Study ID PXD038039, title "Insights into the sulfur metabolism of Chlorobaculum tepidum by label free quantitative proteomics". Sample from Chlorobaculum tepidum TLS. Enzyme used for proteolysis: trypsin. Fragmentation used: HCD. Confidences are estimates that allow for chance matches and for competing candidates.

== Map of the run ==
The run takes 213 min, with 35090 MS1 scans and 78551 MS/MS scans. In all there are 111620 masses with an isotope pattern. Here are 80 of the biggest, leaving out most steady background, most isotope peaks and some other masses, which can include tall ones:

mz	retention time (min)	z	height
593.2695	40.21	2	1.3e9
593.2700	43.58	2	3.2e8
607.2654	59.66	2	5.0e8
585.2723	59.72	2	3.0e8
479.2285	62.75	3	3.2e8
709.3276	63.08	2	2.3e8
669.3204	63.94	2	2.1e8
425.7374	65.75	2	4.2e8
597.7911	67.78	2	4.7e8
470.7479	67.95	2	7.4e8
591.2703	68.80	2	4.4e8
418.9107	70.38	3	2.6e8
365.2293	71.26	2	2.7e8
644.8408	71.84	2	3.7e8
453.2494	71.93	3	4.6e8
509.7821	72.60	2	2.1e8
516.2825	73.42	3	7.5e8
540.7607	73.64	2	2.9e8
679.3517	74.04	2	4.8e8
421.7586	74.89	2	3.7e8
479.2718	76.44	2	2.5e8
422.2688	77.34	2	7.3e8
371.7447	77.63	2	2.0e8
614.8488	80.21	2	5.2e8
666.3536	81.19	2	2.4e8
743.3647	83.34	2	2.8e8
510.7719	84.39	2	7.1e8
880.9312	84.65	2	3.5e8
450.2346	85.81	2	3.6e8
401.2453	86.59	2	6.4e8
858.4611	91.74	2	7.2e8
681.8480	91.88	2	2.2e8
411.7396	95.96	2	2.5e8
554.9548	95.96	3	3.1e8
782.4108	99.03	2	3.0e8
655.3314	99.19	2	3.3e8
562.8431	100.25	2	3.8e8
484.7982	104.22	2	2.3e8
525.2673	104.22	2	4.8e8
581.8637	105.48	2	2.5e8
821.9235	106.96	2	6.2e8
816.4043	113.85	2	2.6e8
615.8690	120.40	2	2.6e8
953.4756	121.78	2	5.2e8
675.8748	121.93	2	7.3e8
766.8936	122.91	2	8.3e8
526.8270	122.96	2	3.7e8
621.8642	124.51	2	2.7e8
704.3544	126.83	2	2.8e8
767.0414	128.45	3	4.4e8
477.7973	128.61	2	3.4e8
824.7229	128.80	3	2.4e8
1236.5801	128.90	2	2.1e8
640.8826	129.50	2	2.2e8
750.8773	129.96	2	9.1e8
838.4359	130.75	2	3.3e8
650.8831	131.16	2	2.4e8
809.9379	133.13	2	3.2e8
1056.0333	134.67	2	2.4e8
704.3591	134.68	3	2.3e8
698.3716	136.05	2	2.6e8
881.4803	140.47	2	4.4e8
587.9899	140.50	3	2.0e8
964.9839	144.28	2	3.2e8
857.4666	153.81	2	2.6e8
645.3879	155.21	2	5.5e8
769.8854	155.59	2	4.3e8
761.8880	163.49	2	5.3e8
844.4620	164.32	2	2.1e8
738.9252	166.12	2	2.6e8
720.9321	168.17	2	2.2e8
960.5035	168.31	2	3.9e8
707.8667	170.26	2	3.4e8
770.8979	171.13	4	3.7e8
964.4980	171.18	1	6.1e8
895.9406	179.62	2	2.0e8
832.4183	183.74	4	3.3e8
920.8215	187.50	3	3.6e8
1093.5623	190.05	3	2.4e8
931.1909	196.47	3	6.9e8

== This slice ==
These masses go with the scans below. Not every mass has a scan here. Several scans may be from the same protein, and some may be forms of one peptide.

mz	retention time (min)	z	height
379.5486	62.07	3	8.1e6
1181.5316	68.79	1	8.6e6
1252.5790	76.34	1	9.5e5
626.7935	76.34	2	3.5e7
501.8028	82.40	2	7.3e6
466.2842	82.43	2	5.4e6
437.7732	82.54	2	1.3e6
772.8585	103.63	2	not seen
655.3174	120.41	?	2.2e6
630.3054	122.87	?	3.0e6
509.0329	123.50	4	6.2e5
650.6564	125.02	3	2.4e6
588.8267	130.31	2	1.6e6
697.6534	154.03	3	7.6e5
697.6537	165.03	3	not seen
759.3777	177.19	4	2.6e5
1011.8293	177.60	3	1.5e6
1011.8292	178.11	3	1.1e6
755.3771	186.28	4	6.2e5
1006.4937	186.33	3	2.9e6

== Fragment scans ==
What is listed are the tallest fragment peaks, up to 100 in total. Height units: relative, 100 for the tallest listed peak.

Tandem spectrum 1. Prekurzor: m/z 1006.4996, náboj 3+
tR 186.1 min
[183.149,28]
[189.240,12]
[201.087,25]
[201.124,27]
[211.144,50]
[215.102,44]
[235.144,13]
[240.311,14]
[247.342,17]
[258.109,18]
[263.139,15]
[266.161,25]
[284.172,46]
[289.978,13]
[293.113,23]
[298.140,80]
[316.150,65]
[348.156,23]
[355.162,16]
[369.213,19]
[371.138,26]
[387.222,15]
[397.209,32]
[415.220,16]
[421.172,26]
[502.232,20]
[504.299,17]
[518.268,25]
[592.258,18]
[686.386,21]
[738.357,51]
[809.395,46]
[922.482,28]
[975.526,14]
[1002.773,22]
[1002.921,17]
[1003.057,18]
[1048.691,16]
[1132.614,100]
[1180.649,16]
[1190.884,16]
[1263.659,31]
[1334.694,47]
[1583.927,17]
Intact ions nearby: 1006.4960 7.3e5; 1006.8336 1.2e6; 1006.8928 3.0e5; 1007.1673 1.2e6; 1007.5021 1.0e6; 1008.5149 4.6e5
Candidates, best first:
  VDTVYEQMVFAEATVAMPLIAGYAYHK (90%)
Source protein: Deoxyhypusine synthase-like protein (CT0011, Q8KGF7)
Peak assignments: 183.15 [internal PL-CO]; 201.09 [internal AE]; 201.12 [internal TV]; 211.14 [internal PL]; 215.10 [b2]; 235.14 [internal VY-CO]; 258.11 [internal EQ]; 263.14 [internal VY]; 266.16 [y2-H2O]; 284.17 [y2]; 293.11 [internal YE]; 298.14 [b3-H2O]; 316.15 [b3]; 348.16 [internal FAE]; 387.22 [a4]; 397.21 [b4-H2O]; 415.22 [b4]; 421.17 [internal YEQ]; 518.27 [y4]; 738.36 [y6]; 809.40 [y7]; 922.48 [y8]; 1132.61 [y10]; 1263.66 [y11]; 1334.69 [y12]

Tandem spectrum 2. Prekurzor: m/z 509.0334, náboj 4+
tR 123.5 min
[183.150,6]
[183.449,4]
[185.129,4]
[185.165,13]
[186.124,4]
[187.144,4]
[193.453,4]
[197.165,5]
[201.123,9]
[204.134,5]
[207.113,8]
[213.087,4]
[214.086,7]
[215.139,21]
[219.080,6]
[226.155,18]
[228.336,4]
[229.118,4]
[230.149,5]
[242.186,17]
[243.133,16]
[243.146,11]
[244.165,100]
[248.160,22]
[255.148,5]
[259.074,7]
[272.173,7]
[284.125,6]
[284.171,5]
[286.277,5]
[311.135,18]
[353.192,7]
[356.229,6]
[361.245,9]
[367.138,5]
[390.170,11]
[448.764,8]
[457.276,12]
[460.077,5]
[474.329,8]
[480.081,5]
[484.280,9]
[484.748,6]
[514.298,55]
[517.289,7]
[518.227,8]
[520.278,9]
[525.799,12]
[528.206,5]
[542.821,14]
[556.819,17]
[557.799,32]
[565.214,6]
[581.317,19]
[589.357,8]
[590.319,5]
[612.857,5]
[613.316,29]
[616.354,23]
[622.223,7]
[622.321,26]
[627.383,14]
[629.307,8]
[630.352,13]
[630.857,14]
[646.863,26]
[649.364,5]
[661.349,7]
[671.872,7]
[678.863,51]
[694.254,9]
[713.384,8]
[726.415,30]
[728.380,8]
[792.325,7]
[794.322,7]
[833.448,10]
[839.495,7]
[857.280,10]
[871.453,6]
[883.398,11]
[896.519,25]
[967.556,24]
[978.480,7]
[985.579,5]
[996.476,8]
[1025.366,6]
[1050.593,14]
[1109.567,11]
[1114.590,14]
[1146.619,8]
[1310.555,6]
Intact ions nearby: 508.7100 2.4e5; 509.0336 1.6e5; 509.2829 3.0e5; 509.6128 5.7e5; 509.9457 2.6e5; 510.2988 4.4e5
Candidates, best first:
  IKIENDKTGIFM[+15.9949]IGGGVPK (90%)
Source protein: Deoxyhypusine synthase-like protein (CT0011, Q8KGF7)
Peak assignments: 226.16 [y2-H2O]; 242.19 [b2]; 244.17 [y2]; 457.28 [y5]; 514.30 [y6]; 556.82 [b10 2+]; 627.38 [y7]; 630.35 [b11 2+]; 630.86 [b11 2+ isotope]; 713.38 [b6]
Likely interfering peptide: AVLEM[+15.9949]AGIHDILTK, 3+, precursor 509.61. Ions: 248.16 [y2]; 361.25 [y3]; 474.33 [y4]; 589.36 [y5]; 726.42 [y6]; 839.50 [y7]; 896.52 [y8]; 967.56 [y9]; 1114.59 [y10]

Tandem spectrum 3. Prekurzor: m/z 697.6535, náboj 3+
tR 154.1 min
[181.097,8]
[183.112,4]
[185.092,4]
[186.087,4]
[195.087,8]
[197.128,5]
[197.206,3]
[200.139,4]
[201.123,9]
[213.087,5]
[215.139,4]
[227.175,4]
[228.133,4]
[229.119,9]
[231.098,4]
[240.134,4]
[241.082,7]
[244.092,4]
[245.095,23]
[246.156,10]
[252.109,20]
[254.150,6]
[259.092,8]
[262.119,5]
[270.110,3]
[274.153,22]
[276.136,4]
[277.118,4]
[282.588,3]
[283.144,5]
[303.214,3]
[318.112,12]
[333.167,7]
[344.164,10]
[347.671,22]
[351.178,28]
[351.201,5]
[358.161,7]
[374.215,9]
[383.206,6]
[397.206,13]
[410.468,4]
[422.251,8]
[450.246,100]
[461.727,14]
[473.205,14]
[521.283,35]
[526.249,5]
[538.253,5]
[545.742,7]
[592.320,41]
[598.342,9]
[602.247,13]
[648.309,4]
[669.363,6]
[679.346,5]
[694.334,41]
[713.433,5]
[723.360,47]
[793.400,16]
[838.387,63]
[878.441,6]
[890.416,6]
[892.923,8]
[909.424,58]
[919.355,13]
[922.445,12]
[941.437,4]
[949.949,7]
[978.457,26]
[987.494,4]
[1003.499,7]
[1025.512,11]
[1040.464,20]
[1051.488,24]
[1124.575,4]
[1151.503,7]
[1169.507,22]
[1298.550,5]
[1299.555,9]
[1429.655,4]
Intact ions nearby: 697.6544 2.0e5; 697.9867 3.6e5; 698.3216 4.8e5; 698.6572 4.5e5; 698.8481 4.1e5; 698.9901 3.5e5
Candidates, best first:
  HNVVPM[+15.9949]VEEMADMAFQAR (99%)
Source protein: Deoxyhypusine synthase-like protein (CT0011, Q8KGF7)
Peak assignments: 197.13 [internal VP]; 201.12 [internal VE-CO]; 229.12 [internal VE]; 231.10 [internal EE-CO]; 241.08 [internal EE-H2O]; 245.10 [internal PM[+15.9949]]; 246.16 [y2]; 252.11 [b2]; 259.09 [internal EE]; 274.15 [b5 2+]; 276.14 [internal FQ]; 318.11 [internal MAD]; 333.17 [b3-H2O]; 344.16 [internal VPM[+15.9949]]; 347.67 [b6 2+]; 351.18 [b3]; 358.16 [internal VEE]; 374.22 [y3]; 397.21 [b7 2+]; 422.25 [a4]; 450.25 [b4]; 461.73 [b8 2+]; 473.21 [internal PM[+15.9949]VE]; 521.28 [y4]; 526.25 [b9 2+]; 592.32 [y5]; 602.25 [internal PM[+15.9949]VEE]; 694.33 [b6]; 723.36 [y6]; 793.40 [b7]; 838.39 [y7]; 909.42 [y8]; 922.45 [b8]; 987.49 [b9-CH4SO]; 1040.46 [y9]; 1051.49 [b9]; 1151.50 [y10-H2O]; 1169.51 [y10]; 1298.55 [y11]

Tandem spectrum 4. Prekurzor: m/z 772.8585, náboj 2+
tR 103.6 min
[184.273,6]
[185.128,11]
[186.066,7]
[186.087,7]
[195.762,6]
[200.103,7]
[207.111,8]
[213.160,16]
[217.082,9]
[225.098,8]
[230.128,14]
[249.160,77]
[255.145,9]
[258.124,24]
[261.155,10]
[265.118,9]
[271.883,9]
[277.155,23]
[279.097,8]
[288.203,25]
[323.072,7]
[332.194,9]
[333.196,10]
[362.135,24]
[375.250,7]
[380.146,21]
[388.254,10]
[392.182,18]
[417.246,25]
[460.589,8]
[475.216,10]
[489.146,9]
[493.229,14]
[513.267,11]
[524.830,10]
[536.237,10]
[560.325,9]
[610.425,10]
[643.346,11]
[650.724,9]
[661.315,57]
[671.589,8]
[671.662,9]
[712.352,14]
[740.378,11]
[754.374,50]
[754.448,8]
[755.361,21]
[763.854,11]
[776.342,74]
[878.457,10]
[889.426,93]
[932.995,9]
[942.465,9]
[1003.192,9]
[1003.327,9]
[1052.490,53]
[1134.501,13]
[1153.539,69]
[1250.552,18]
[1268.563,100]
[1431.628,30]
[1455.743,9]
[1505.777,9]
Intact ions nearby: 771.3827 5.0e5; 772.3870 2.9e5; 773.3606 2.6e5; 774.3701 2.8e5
Candidates, best first:
  IYDTYIDEDELR (99%)
Source protein: Deoxyhypusine synthase-like protein (CT0011, Q8KGF7)
Peak assignments: 217.08 [internal DT]; 249.16 [a2]; 265.12 [internal TY]; 277.16 [b2]; 279.10 [internal YD]; 288.20 [y2]; 362.14 [internal YDT-H2O]; 380.15 [internal YDT]; 392.18 [b3]; 417.25 [y3]; 475.22 [b4-H2O]; 489.15 [internal DEDE]; 493.23 [b4]; 661.32 [y5]; 763.85 [prec-H2O 2+]; 776.34 [y6]; 889.43 [y7]; 1052.49 [y8]; 1153.54 [y9]; 1250.55 [y10-H2O]; 1268.56 [y10]; 1431.63 [y11]

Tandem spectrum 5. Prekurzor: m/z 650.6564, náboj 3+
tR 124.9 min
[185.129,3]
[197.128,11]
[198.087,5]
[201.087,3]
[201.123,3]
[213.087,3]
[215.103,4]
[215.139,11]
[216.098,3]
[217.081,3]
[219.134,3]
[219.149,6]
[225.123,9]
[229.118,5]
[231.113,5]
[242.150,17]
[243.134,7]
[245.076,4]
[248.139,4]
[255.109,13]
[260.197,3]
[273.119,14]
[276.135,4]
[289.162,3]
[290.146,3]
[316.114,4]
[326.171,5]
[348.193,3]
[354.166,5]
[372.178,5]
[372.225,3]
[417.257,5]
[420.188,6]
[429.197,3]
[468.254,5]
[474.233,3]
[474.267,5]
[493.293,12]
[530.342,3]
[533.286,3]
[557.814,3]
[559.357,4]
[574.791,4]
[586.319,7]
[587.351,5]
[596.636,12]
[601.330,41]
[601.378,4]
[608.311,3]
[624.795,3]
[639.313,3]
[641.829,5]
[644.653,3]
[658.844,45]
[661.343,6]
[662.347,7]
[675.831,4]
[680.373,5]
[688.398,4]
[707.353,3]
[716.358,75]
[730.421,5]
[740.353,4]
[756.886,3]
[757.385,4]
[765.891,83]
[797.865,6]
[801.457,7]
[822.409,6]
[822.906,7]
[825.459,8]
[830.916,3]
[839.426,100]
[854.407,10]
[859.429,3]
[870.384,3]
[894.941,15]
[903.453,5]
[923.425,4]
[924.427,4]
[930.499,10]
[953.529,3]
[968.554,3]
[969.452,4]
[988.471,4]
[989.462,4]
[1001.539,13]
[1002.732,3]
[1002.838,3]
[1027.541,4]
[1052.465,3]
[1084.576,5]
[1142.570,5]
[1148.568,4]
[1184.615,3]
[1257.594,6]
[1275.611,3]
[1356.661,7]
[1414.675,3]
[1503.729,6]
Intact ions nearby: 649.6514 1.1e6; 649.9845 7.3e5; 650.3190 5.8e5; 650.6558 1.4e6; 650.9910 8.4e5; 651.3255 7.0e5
Candidates, best first:
  GSQFVDDSELRELAIDR (99%)
Source protein: Deoxyhypusine synthase-like protein (CT0011, Q8KGF7)
Peak assignments: 185.13 [internal LA]; 198.09 [internal SQ-H2O]; 201.12 [internal ID-CO]; 215.10 [internal VD]; 215.14 [internal EL-CO]; 216.10 [internal SQ]; 217.08 [internal SE]; 225.12 [internal EL-H2O]; 229.12 [internal ID]; 243.13 [internal EL]; 248.14 [internal QF-CO]; 255.11 [b3-H2O]; 273.12 [b3]; 276.14 [internal QF]; 290.15 [y2]; 420.19 [b4]; 474.27 [y4]; 493.29 [y8 2+]; 557.81 [y9 2+]; 587.35 [y5]; 601.33 [y10 2+]; 644.65 [prec-H2O 3+]; 658.84 [y11 2+]; 707.35 [y12-H2O 2+]; 716.36 [y12 2+]; 756.89 [y13-H2O 2+]; 757.39 [y13-NH3 2+]; 765.89 [y13 2+]; 830.92 [b15 2+]; 839.43 [y14 2+]; 894.94 [y15-NH3 2+]; 903.45 [y15 2+]; 968.55 [y8-NH3]; 1414.68 [y12-NH3]

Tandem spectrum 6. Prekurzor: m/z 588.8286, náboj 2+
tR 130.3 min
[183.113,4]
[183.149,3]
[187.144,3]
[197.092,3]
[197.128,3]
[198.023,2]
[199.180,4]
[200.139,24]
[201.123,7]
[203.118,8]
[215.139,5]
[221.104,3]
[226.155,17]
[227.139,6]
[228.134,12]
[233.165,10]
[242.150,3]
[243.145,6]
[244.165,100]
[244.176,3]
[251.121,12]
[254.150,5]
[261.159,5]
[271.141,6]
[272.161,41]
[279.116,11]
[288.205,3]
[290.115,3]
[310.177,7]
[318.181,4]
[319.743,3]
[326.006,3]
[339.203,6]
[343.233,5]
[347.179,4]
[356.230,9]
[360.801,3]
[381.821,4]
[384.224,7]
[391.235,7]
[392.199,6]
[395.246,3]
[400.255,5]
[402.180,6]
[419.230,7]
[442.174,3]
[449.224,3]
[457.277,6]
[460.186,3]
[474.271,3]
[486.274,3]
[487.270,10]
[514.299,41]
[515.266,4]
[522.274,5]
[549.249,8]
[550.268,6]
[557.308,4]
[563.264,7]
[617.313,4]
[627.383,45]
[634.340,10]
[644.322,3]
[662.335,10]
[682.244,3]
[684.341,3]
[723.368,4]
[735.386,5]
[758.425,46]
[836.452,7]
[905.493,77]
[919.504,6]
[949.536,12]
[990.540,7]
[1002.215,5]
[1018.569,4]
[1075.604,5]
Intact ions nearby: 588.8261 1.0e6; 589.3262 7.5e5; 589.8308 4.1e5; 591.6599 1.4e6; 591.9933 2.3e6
Compared with scan 2, this peptide measures about 856.46 Da lighter. The peaks in common include that scan's y2, y5, y6 and y7.
Candidates, best first:
  TGIFMIGGGVPK (99%)
Source protein: Deoxyhypusine synthase-like protein (CT0011, Q8KGF7)
Peak assignments: 197.13 [internal VP]; 226.16 [y2-H2O]; 227.14 [y2-NH3]; 228.13 [internal IGG]; 233.17 [internal IF-CO]; 244.17 [y2]; 251.12 [internal FM-CO]; 254.15 [b3-H2O]; 261.16 [internal IF]; 271.14 [internal GGGV]; 272.16 [b3]; 279.12 [internal FM]; 318.18 [internal GIF]; 343.23 [y3]; 391.24 [a4]; 392.20 [internal IFM]; 400.26 [y4]; 419.23 [b4]; 449.22 [internal GIFM]; 457.28 [y5]; 514.30 [y6]; 522.27 [a5]; 550.27 [b5]; 627.38 [y7]; 758.43 [y8]; 905.49 [y9]; 1018.57 [y10]; 1075.60 [y11]

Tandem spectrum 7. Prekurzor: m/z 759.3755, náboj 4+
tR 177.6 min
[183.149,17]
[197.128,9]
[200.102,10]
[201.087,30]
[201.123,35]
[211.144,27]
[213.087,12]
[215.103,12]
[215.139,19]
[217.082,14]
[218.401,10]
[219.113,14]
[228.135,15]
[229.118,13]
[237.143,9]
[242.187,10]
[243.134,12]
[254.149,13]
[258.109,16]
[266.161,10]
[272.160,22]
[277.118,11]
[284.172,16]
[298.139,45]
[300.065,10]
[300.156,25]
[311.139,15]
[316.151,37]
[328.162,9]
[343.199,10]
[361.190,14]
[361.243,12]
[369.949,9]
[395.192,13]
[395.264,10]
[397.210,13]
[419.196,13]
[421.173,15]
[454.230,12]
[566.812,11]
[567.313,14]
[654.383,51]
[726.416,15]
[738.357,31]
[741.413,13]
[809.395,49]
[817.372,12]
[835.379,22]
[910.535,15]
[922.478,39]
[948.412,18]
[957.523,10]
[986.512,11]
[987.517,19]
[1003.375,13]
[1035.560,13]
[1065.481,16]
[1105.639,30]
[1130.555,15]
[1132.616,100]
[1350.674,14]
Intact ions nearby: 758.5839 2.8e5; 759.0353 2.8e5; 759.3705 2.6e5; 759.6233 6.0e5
Candidates, best first:
  VDTVYEQMVFAEATVAM[+15.9949]PLIAGYAYHK with an M+1 precursor (85%)
Source protein: Deoxyhypusine synthase-like protein (CT0011, Q8KGF7)
Peak assignments: 215.10 [b2]; 254.15 [internal ATV-H2O]; 266.16 [y2-H2O]; 272.16 [internal ATV]; 284.17 [y2]; 298.14 [b3-H2O]; 316.15 [b3]; 343.20 [internal ATVA]; 395.26 [internal PLIA]; 397.21 [b4-H2O]; 419.20 [internal FAEA]; 421.17 [internal YEQ]; 566.81 [y10 2+]; 567.31 [y10 2+ isotope]; 738.36 [y6]; 809.40 [y7]; 817.37 [b7-H2O]; 835.38 [b7]; 922.48 [y8]; 948.41 [b8-H2O]; 1035.56 [y9]; 1132.62 [y10]

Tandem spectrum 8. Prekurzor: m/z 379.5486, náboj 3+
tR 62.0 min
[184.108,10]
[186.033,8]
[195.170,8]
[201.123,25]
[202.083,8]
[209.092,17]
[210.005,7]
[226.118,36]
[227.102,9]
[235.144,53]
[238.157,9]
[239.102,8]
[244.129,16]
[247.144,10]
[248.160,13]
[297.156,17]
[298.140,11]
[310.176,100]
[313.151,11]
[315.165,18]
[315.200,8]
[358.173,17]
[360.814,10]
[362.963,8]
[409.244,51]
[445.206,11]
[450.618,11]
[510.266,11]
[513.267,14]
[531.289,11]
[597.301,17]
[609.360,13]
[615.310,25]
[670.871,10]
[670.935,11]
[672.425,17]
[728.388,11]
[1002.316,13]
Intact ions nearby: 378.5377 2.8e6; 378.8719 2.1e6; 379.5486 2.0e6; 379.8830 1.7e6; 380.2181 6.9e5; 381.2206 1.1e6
Candidates, best first:
  GLDKNSIVYK (90%)
Source protein: Deoxyhypusine synthase-like protein (CT0011, Q8KGF7)
Peak assignments: 297.16 [internal NSI-H2O]; 310.18 [y2]; 315.17 [internal NSI]; 358.17 [internal DKN]; 409.24 [y3]; 445.21 [internal DKNS]; 510.27 [b5-H2O]; 597.30 [b6-H2O]; 609.36 [y5]; 615.31 [b6]; 728.39 [b7]

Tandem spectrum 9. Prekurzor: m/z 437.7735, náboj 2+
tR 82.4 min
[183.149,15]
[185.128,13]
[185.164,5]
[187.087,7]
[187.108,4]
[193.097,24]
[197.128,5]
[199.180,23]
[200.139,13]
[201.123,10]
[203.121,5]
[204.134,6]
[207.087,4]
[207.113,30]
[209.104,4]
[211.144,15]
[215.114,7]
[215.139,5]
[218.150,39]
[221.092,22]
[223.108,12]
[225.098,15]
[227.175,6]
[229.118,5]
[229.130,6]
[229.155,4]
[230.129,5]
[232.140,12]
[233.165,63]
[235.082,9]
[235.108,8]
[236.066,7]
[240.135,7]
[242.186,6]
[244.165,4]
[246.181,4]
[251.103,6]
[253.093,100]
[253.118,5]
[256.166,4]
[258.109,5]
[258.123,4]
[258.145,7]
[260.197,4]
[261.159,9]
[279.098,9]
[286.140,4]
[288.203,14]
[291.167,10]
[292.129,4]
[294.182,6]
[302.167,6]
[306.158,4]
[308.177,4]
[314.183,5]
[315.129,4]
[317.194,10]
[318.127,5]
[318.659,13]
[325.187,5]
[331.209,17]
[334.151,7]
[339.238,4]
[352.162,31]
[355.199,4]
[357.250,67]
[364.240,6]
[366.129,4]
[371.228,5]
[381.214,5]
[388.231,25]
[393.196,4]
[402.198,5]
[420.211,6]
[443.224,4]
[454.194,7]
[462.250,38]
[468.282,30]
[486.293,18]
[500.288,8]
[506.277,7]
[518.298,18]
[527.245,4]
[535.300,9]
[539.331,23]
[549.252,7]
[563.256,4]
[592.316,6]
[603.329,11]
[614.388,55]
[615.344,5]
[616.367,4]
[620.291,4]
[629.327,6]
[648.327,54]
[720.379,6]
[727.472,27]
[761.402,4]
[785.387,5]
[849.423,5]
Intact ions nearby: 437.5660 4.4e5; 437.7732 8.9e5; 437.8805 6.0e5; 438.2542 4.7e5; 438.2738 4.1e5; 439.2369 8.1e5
Candidates, best first:
  FLKEPIK (95%)
Source protein: Deoxyhypusine synthase-like protein (CT0011, Q8KGF7)
Peak assignments: 233.17 [a2]; 242.19 [y2-H2O]; 260.20 [y2]; 261.16 [b2]; 308.18 [b5 2+]; 339.24 [y3-H2O]; 355.20 [internal KEP]; 357.25 [y3]; 364.24 [y6 2+]; 371.23 [internal LKE]; 468.28 [y4-H2O]; 486.29 [y4]; 500.29 [b4-H2O]; 518.30 [b4]; 614.39 [y5]; 727.47 [y6]

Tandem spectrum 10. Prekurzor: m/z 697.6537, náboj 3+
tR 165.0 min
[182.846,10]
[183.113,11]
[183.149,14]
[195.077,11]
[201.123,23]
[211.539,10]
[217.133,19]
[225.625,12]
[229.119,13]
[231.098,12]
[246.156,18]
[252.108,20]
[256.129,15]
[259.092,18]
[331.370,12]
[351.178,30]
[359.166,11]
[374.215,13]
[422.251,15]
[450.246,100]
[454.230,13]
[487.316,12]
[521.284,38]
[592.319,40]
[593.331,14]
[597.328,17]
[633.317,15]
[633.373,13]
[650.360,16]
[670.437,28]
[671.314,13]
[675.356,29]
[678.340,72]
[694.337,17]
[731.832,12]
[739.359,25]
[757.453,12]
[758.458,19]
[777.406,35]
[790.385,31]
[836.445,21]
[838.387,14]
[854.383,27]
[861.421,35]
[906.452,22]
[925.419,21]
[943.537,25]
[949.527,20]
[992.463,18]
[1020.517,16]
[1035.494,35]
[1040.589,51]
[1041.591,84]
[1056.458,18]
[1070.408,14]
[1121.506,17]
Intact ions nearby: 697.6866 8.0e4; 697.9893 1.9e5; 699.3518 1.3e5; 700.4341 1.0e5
The same precursor as scan 3, but 11 min later. A modification may sit on another residue here, which would move the fragments between the two sites. The peaks in common include scan 3's b2, b3, b4, y2, y3, y4 and y5.
Candidates, best first:
  HNVVPMVEEMADM[+15.9949]AFQAR (99%)
Source protein: Deoxyhypusine synthase-like protein (CT0011, Q8KGF7)
Peak assignments: 201.12 [internal VE-CO]; 225.63 [b4 2+]; 229.12 [internal VE]; 231.10 [internal EE-CO]; 246.16 [y2]; 252.11 [b2]; 259.09 [internal EE]; 351.18 [b3]; 374.22 [y3]; 422.25 [a4]; 450.25 [b4]; 521.28 [y4]; 592.32 [y5]; 675.36 [y6-CH4SO]; 678.34 [b6]; 739.36 [y6]; 777.41 [b7]; 790.39 [y7-CH4SO]; 854.38 [y7]; 861.42 [y8-CH4SO]; 906.45 [b8]; 925.42 [y8]; 992.46 [y9-CH4SO]; 1035.49 [b9]; 1056.46 [y9]; 1121.51 [y10-CH4SO]

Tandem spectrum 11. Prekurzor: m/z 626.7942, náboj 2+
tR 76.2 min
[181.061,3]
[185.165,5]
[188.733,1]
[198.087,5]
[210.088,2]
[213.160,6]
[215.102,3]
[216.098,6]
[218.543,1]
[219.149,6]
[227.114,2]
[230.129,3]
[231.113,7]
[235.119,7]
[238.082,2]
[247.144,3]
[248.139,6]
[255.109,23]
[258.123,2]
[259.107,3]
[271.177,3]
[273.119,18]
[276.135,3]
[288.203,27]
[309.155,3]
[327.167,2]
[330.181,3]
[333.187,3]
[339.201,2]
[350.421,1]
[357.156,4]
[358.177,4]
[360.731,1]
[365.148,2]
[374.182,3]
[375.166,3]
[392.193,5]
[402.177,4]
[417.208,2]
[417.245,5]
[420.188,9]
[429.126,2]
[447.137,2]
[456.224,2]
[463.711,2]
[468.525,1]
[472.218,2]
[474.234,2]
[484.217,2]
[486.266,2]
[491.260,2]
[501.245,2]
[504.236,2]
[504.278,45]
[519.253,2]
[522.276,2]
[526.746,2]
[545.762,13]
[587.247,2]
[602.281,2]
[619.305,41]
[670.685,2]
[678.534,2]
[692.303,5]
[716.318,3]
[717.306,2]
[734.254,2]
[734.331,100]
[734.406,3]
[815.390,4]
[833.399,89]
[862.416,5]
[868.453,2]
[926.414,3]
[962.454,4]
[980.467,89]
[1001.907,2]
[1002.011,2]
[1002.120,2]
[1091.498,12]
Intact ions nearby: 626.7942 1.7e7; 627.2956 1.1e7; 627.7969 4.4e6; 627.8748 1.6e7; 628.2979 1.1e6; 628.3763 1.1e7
Against scan 5, this peptide measures about 697.37 Da lighter. The peaks in common include that scan's b3 and b4. Shifted by that mass, divided by the ion's charge: that scan's y13 2+ to 417.21 (y7 2+ here).
Candidates, best first:
  GSQFVDDSELR (99%)
Source protein: Deoxyhypusine synthase-like protein (CT0011, Q8KGF7)
Peak assignments: 198.09 [internal SQ-H2O]; 215.10 [internal VD]; 216.10 [internal SQ]; 219.15 [internal FV-CO]; 247.14 [internal FV]; 248.14 [internal QF-CO]; 255.11 [b3-H2O]; 271.18 [y2-NH3]; 273.12 [b3]; 276.14 [internal QF]; 288.20 [y2]; 392.19 [a4]; 402.18 [b4-H2O]; 417.21 [y7 2+]; 417.25 [y3]; 420.19 [b4]; 447.14 [internal DDSE]; 486.27 [y4-H2O]; 491.26 [a5]; 501.25 [b5-H2O]; 504.28 [y4]; 519.25 [b5]; 545.76 [y9-H2O 2+]; 602.28 [y5-NH3]; 619.31 [y5]; 716.32 [y6-H2O]; 717.31 [y6-NH3]; 734.33 [y6]; 815.39 [y7-H2O]; 833.40 [y7]; 962.45 [y8-H2O]; 980.47 [y8]; 1091.50 [y9-NH3]

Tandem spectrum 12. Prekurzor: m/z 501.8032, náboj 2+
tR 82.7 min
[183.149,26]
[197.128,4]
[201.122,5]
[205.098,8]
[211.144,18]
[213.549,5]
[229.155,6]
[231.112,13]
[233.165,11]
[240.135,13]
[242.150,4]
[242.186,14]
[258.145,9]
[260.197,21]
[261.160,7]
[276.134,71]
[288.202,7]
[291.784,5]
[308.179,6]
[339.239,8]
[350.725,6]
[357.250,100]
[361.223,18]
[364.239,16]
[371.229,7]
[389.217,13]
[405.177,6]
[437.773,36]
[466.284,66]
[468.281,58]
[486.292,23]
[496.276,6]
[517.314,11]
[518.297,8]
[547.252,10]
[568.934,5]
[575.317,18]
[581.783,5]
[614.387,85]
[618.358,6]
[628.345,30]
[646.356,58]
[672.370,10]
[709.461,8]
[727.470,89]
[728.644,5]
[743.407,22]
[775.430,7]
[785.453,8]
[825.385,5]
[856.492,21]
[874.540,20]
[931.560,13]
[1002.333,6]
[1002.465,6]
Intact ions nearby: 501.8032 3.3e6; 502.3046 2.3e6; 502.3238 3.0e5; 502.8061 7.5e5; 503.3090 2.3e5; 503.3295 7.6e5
Relative to scan 9, this peptide measures about 128.06 Da heavier. The peaks in common include that scan's y2, y3, y4, y5, y6 and y6 2+. Moved by the same mass: scan 9's b2 to 389.22 (b4 here), b4 to 646.36 (b6 here).
Candidates, best first:
  AGFLKEPIK (99%)
Source protein: Deoxyhypusine synthase-like protein (CT0011, Q8KGF7)
Peak assignments: 183.15 [internal PI-CO]; 205.10 [internal GF]; 211.14 [internal PI]; 233.17 [internal FL-CO]; 240.14 [internal KE-H2O]; 242.19 [y2-H2O]; 258.15 [internal KE]; 260.20 [y2]; 261.16 [internal FL]; 276.13 [b3]; 339.24 [y3-H2O]; 357.25 [y3]; 361.22 [a4]; 364.24 [y6 2+]; 371.23 [internal LKE]; 389.22 [b4]; 437.77 [y7 2+]; 466.28 [y8 2+]; 468.28 [y4-H2O]; 486.29 [y4]; 517.31 [b5]; 518.30 [internal FLKE]; 614.39 [y5]; 618.36 [a6]; 628.35 [b6-H2O]; 646.36 [b6]; 709.46 [y6-H2O]; 727.47 [y6]; 743.41 [b7]; 856.49 [b8]; 874.54 [y7]; 931.56 [y8]

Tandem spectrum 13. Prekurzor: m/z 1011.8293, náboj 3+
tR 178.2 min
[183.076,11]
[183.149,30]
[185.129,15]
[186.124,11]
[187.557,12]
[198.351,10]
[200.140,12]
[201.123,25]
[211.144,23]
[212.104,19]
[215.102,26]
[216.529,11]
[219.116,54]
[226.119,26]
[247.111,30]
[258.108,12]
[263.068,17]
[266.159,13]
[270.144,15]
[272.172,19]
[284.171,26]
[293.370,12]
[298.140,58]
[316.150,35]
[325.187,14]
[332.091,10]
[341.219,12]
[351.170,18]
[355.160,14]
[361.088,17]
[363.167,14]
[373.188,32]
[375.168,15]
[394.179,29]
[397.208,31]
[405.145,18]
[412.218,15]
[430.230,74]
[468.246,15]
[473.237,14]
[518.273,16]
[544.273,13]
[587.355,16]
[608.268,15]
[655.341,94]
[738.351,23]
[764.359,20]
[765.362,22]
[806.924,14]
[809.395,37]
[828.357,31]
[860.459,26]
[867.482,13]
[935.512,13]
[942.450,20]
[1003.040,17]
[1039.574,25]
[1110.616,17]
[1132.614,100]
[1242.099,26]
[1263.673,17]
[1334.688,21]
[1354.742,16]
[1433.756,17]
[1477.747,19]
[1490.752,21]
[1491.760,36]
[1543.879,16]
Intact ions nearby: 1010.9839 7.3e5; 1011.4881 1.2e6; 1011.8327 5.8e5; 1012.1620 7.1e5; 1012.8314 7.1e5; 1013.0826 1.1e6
Against scan 1, this peptide measures about 15.99 Da heavier. Shared peaks include that scan's b3, y2, y4, y6, y7, y10, y11 and y12.
Candidates, best first:
  VDTVYEQM[+15.9949]VFAEATVAMPLIAGYAYHK (90%)
Source protein: Deoxyhypusine synthase-like protein (CT0011, Q8KGF7)
Peak assignments: 215.10 [b2]; 266.16 [y2-H2O]; 284.17 [y2]; 298.14 [b3-H2O]; 316.15 [b3]; 363.17 [internal AGYA]; 375.17 [internal QM[+15.9949]V]; 397.21 [b4-H2O]; 405.15 [internal EQM[+15.9949]]; 518.27 [y4]; 738.35 [y6]; 809.40 [y7]; 1132.61 [y10]; 1263.67 [y11]; 1334.69 [y12]; 1433.76 [y13]
Likely interfering peptide: M[+15.9949]VFSNPFQLIGYAADM[+15.9949]GK, 2+, precursor 1010.98. Ions: 247.11 [b2]; 351.17 [y3]; 394.18 [b3]; 608.27 [y6]; 828.36 [y8]

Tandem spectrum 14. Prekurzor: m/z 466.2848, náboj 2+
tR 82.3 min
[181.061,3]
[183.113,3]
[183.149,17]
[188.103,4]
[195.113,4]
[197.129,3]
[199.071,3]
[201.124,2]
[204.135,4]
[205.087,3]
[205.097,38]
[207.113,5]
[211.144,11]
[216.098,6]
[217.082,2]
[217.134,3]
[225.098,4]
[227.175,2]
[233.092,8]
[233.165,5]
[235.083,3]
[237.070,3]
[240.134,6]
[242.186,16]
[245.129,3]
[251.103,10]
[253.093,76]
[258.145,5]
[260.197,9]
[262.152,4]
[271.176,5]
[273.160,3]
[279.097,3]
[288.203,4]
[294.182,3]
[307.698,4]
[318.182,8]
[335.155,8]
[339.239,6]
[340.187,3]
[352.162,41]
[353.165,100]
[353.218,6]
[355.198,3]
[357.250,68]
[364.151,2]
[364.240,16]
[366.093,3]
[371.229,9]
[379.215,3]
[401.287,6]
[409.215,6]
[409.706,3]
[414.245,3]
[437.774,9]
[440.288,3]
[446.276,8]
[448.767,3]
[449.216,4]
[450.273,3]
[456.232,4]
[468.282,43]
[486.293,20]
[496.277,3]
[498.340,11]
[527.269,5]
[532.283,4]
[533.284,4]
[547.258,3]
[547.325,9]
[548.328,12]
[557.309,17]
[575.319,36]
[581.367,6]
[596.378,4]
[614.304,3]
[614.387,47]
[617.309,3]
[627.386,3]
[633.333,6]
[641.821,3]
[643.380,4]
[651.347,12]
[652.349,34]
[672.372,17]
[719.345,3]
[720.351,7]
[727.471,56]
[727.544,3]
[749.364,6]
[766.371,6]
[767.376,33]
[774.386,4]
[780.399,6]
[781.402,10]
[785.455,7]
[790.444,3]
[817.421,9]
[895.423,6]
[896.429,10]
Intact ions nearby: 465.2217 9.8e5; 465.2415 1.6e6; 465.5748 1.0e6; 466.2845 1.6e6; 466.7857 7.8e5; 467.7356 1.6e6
Relative to scan 9, the neutral mass is about 57.02 Da heavier. The peaks in common include scan 9's y2, y3, y4, y5, y6 and y6 2+. Moved by the same mass: scan 9's b2 to 318.18 (b3 here), b4 to 575.32 (b5 here).
Candidates, best first:
  GFLKEPIK (99%)
Source protein: Deoxyhypusine synthase-like protein (CT0011, Q8KGF7)
Peak assignments: 205.10 [b2]; 242.19 [y2-H2O]; 260.20 [y2]; 307.70 [y5 2+]; 318.18 [b3]; 339.24 [y3-H2O]; 340.19 [internal EPI]; 353.22 [internal LKE-H2O]; 355.20 [internal KEP]; 357.25 [y3]; 364.24 [y6 2+]; 371.23 [internal LKE]; 437.77 [y7 2+]; 446.28 [b4]; 468.28 [y4-H2O]; 486.29 [y4]; 547.33 [a5]; 557.31 [b5-H2O]; 575.32 [b5]; 596.38 [y5-H2O]; 614.39 [y5]; 672.37 [b6]; 727.47 [y6]; 785.46 [b7]

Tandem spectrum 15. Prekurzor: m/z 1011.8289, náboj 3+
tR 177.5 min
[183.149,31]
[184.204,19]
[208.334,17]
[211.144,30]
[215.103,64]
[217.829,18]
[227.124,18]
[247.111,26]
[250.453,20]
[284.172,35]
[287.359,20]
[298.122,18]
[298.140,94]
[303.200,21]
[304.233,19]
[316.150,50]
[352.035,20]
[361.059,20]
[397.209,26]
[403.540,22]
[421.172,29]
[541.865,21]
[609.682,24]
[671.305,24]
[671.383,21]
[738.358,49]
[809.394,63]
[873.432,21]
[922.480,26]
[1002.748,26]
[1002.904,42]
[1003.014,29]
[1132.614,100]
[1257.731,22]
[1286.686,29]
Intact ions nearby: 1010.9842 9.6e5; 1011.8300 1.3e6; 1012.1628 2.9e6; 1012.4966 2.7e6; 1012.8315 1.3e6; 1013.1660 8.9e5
Same precursor as scan 13. A modification may sit on another residue here, which would move the fragments between the two sites. Recurring here: that scan's b2, b3, y2, y6, y7 and y10.
Candidates, best first:
  VDTVYEQMVFAEATVAM[+15.9949]PLIAGYAYHK (55%)
  VDTVYEQM[+15.9949]VFAEATVAMPLIAGYAYHK (30%)
Positional isomers that this scan does not fully resolve.
Source protein: Deoxyhypusine synthase-like protein (CT0011, Q8KGF7)
Peak assignments (first sequence): 183.15 [internal PL-CO]; 211.14 [internal PL]; 215.10 [b2]; 284.17 [y2]; 298.14 [b3-H2O]; 316.15 [b3]; 397.21 [b4-H2O]; 421.17 [internal YEQ]; 738.36 [y6]; 809.39 [y7]; 922.48 [y8]; 1132.61 [y10]; 1286.69 [y12-CH4SO]

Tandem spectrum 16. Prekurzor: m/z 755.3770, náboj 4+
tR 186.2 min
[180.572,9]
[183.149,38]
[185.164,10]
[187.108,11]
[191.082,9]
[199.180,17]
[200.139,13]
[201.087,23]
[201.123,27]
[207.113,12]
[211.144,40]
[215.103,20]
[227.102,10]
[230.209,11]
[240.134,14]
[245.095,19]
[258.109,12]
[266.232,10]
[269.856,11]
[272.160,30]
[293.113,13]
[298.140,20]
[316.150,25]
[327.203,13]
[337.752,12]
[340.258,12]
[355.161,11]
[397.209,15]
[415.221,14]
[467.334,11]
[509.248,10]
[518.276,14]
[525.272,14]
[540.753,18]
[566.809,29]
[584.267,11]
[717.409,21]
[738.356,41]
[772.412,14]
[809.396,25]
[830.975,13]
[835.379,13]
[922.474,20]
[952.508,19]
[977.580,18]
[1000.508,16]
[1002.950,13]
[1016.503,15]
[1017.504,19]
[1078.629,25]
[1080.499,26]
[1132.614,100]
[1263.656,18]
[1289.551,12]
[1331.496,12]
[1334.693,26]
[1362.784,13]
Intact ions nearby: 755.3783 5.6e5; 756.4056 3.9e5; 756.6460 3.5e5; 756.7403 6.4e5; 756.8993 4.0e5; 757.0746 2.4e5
Candidates, best first:
  VDTVYEQMVFAEATVAMPLIAGYAYHK with an M+1 precursor (90%)
Source protein: Deoxyhypusine synthase-like protein (CT0011, Q8KGF7)
Peak assignments: 187.11 [a2]; 215.10 [b2]; 272.16 [internal ATV]; 298.14 [b3-H2O]; 316.15 [b3]; 397.21 [b4-H2O]; 415.22 [b4]; 518.28 [y4]; 566.81 [y10 2+]; 738.36 [y6]; 809.40 [y7]; 835.38 [b7]; 922.47 [y8]; 1132.61 [y10]; 1263.66 [y11]; 1334.69 [y12]

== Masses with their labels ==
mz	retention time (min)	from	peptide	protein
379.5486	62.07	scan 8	GLDKNSIVYK	CT0011
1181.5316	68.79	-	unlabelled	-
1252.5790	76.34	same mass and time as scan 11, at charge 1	GSQFVDDSELR	CT0011
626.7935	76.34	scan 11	GSQFVDDSELR	CT0011
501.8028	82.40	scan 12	AGFLKEPIK	CT0011
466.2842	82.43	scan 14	GFLKEPIK	CT0011
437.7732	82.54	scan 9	FLKEPIK	CT0011
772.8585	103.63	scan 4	IYDTYIDEDELR	CT0011
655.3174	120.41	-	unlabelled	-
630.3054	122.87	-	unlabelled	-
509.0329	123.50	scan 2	IKIENDKTGIFM[+15.9949]IGGGVPK	CT0011
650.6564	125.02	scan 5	GSQFVDDSELRELAIDR	CT0011
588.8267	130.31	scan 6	TGIFMIGGGVPK	CT0011
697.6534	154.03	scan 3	HNVVPM[+15.9949]VEEMADMAFQAR	CT0011
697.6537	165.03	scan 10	HNVVPMVEEMADM[+15.9949]AFQAR	CT0011
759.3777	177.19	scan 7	VDTVYEQMVFAEATVAM[+15.9949]PLIAGYAYHK with an M+1 precursor	CT0011
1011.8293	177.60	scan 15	VDTVYEQMVFAEATVAM[+15.9949]PLIAGYAYHK (site uncertain)	CT0011
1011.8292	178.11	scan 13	VDTVYEQM[+15.9949]VFAEATVAMPLIAGYAYHK	CT0011
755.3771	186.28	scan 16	VDTVYEQMVFAEATVAMPLIAGYAYHK with an M+1 precursor	CT0011
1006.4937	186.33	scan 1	VDTVYEQMVFAEATVAMPLIAGYAYHK	CT0011

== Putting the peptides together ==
- Scans 1, 2, 3, 4, 5, 6, 7, 8, 9, 10, 11, 12, 13, 14, 15 and 16: 11 peptides of Deoxyhypusine synthase-like protein (CT0011, Q8KGF7). These scans cover residues 9-17, 24-41, 113-141, 176-185, 233-251 and 302-328 of its 350 residues.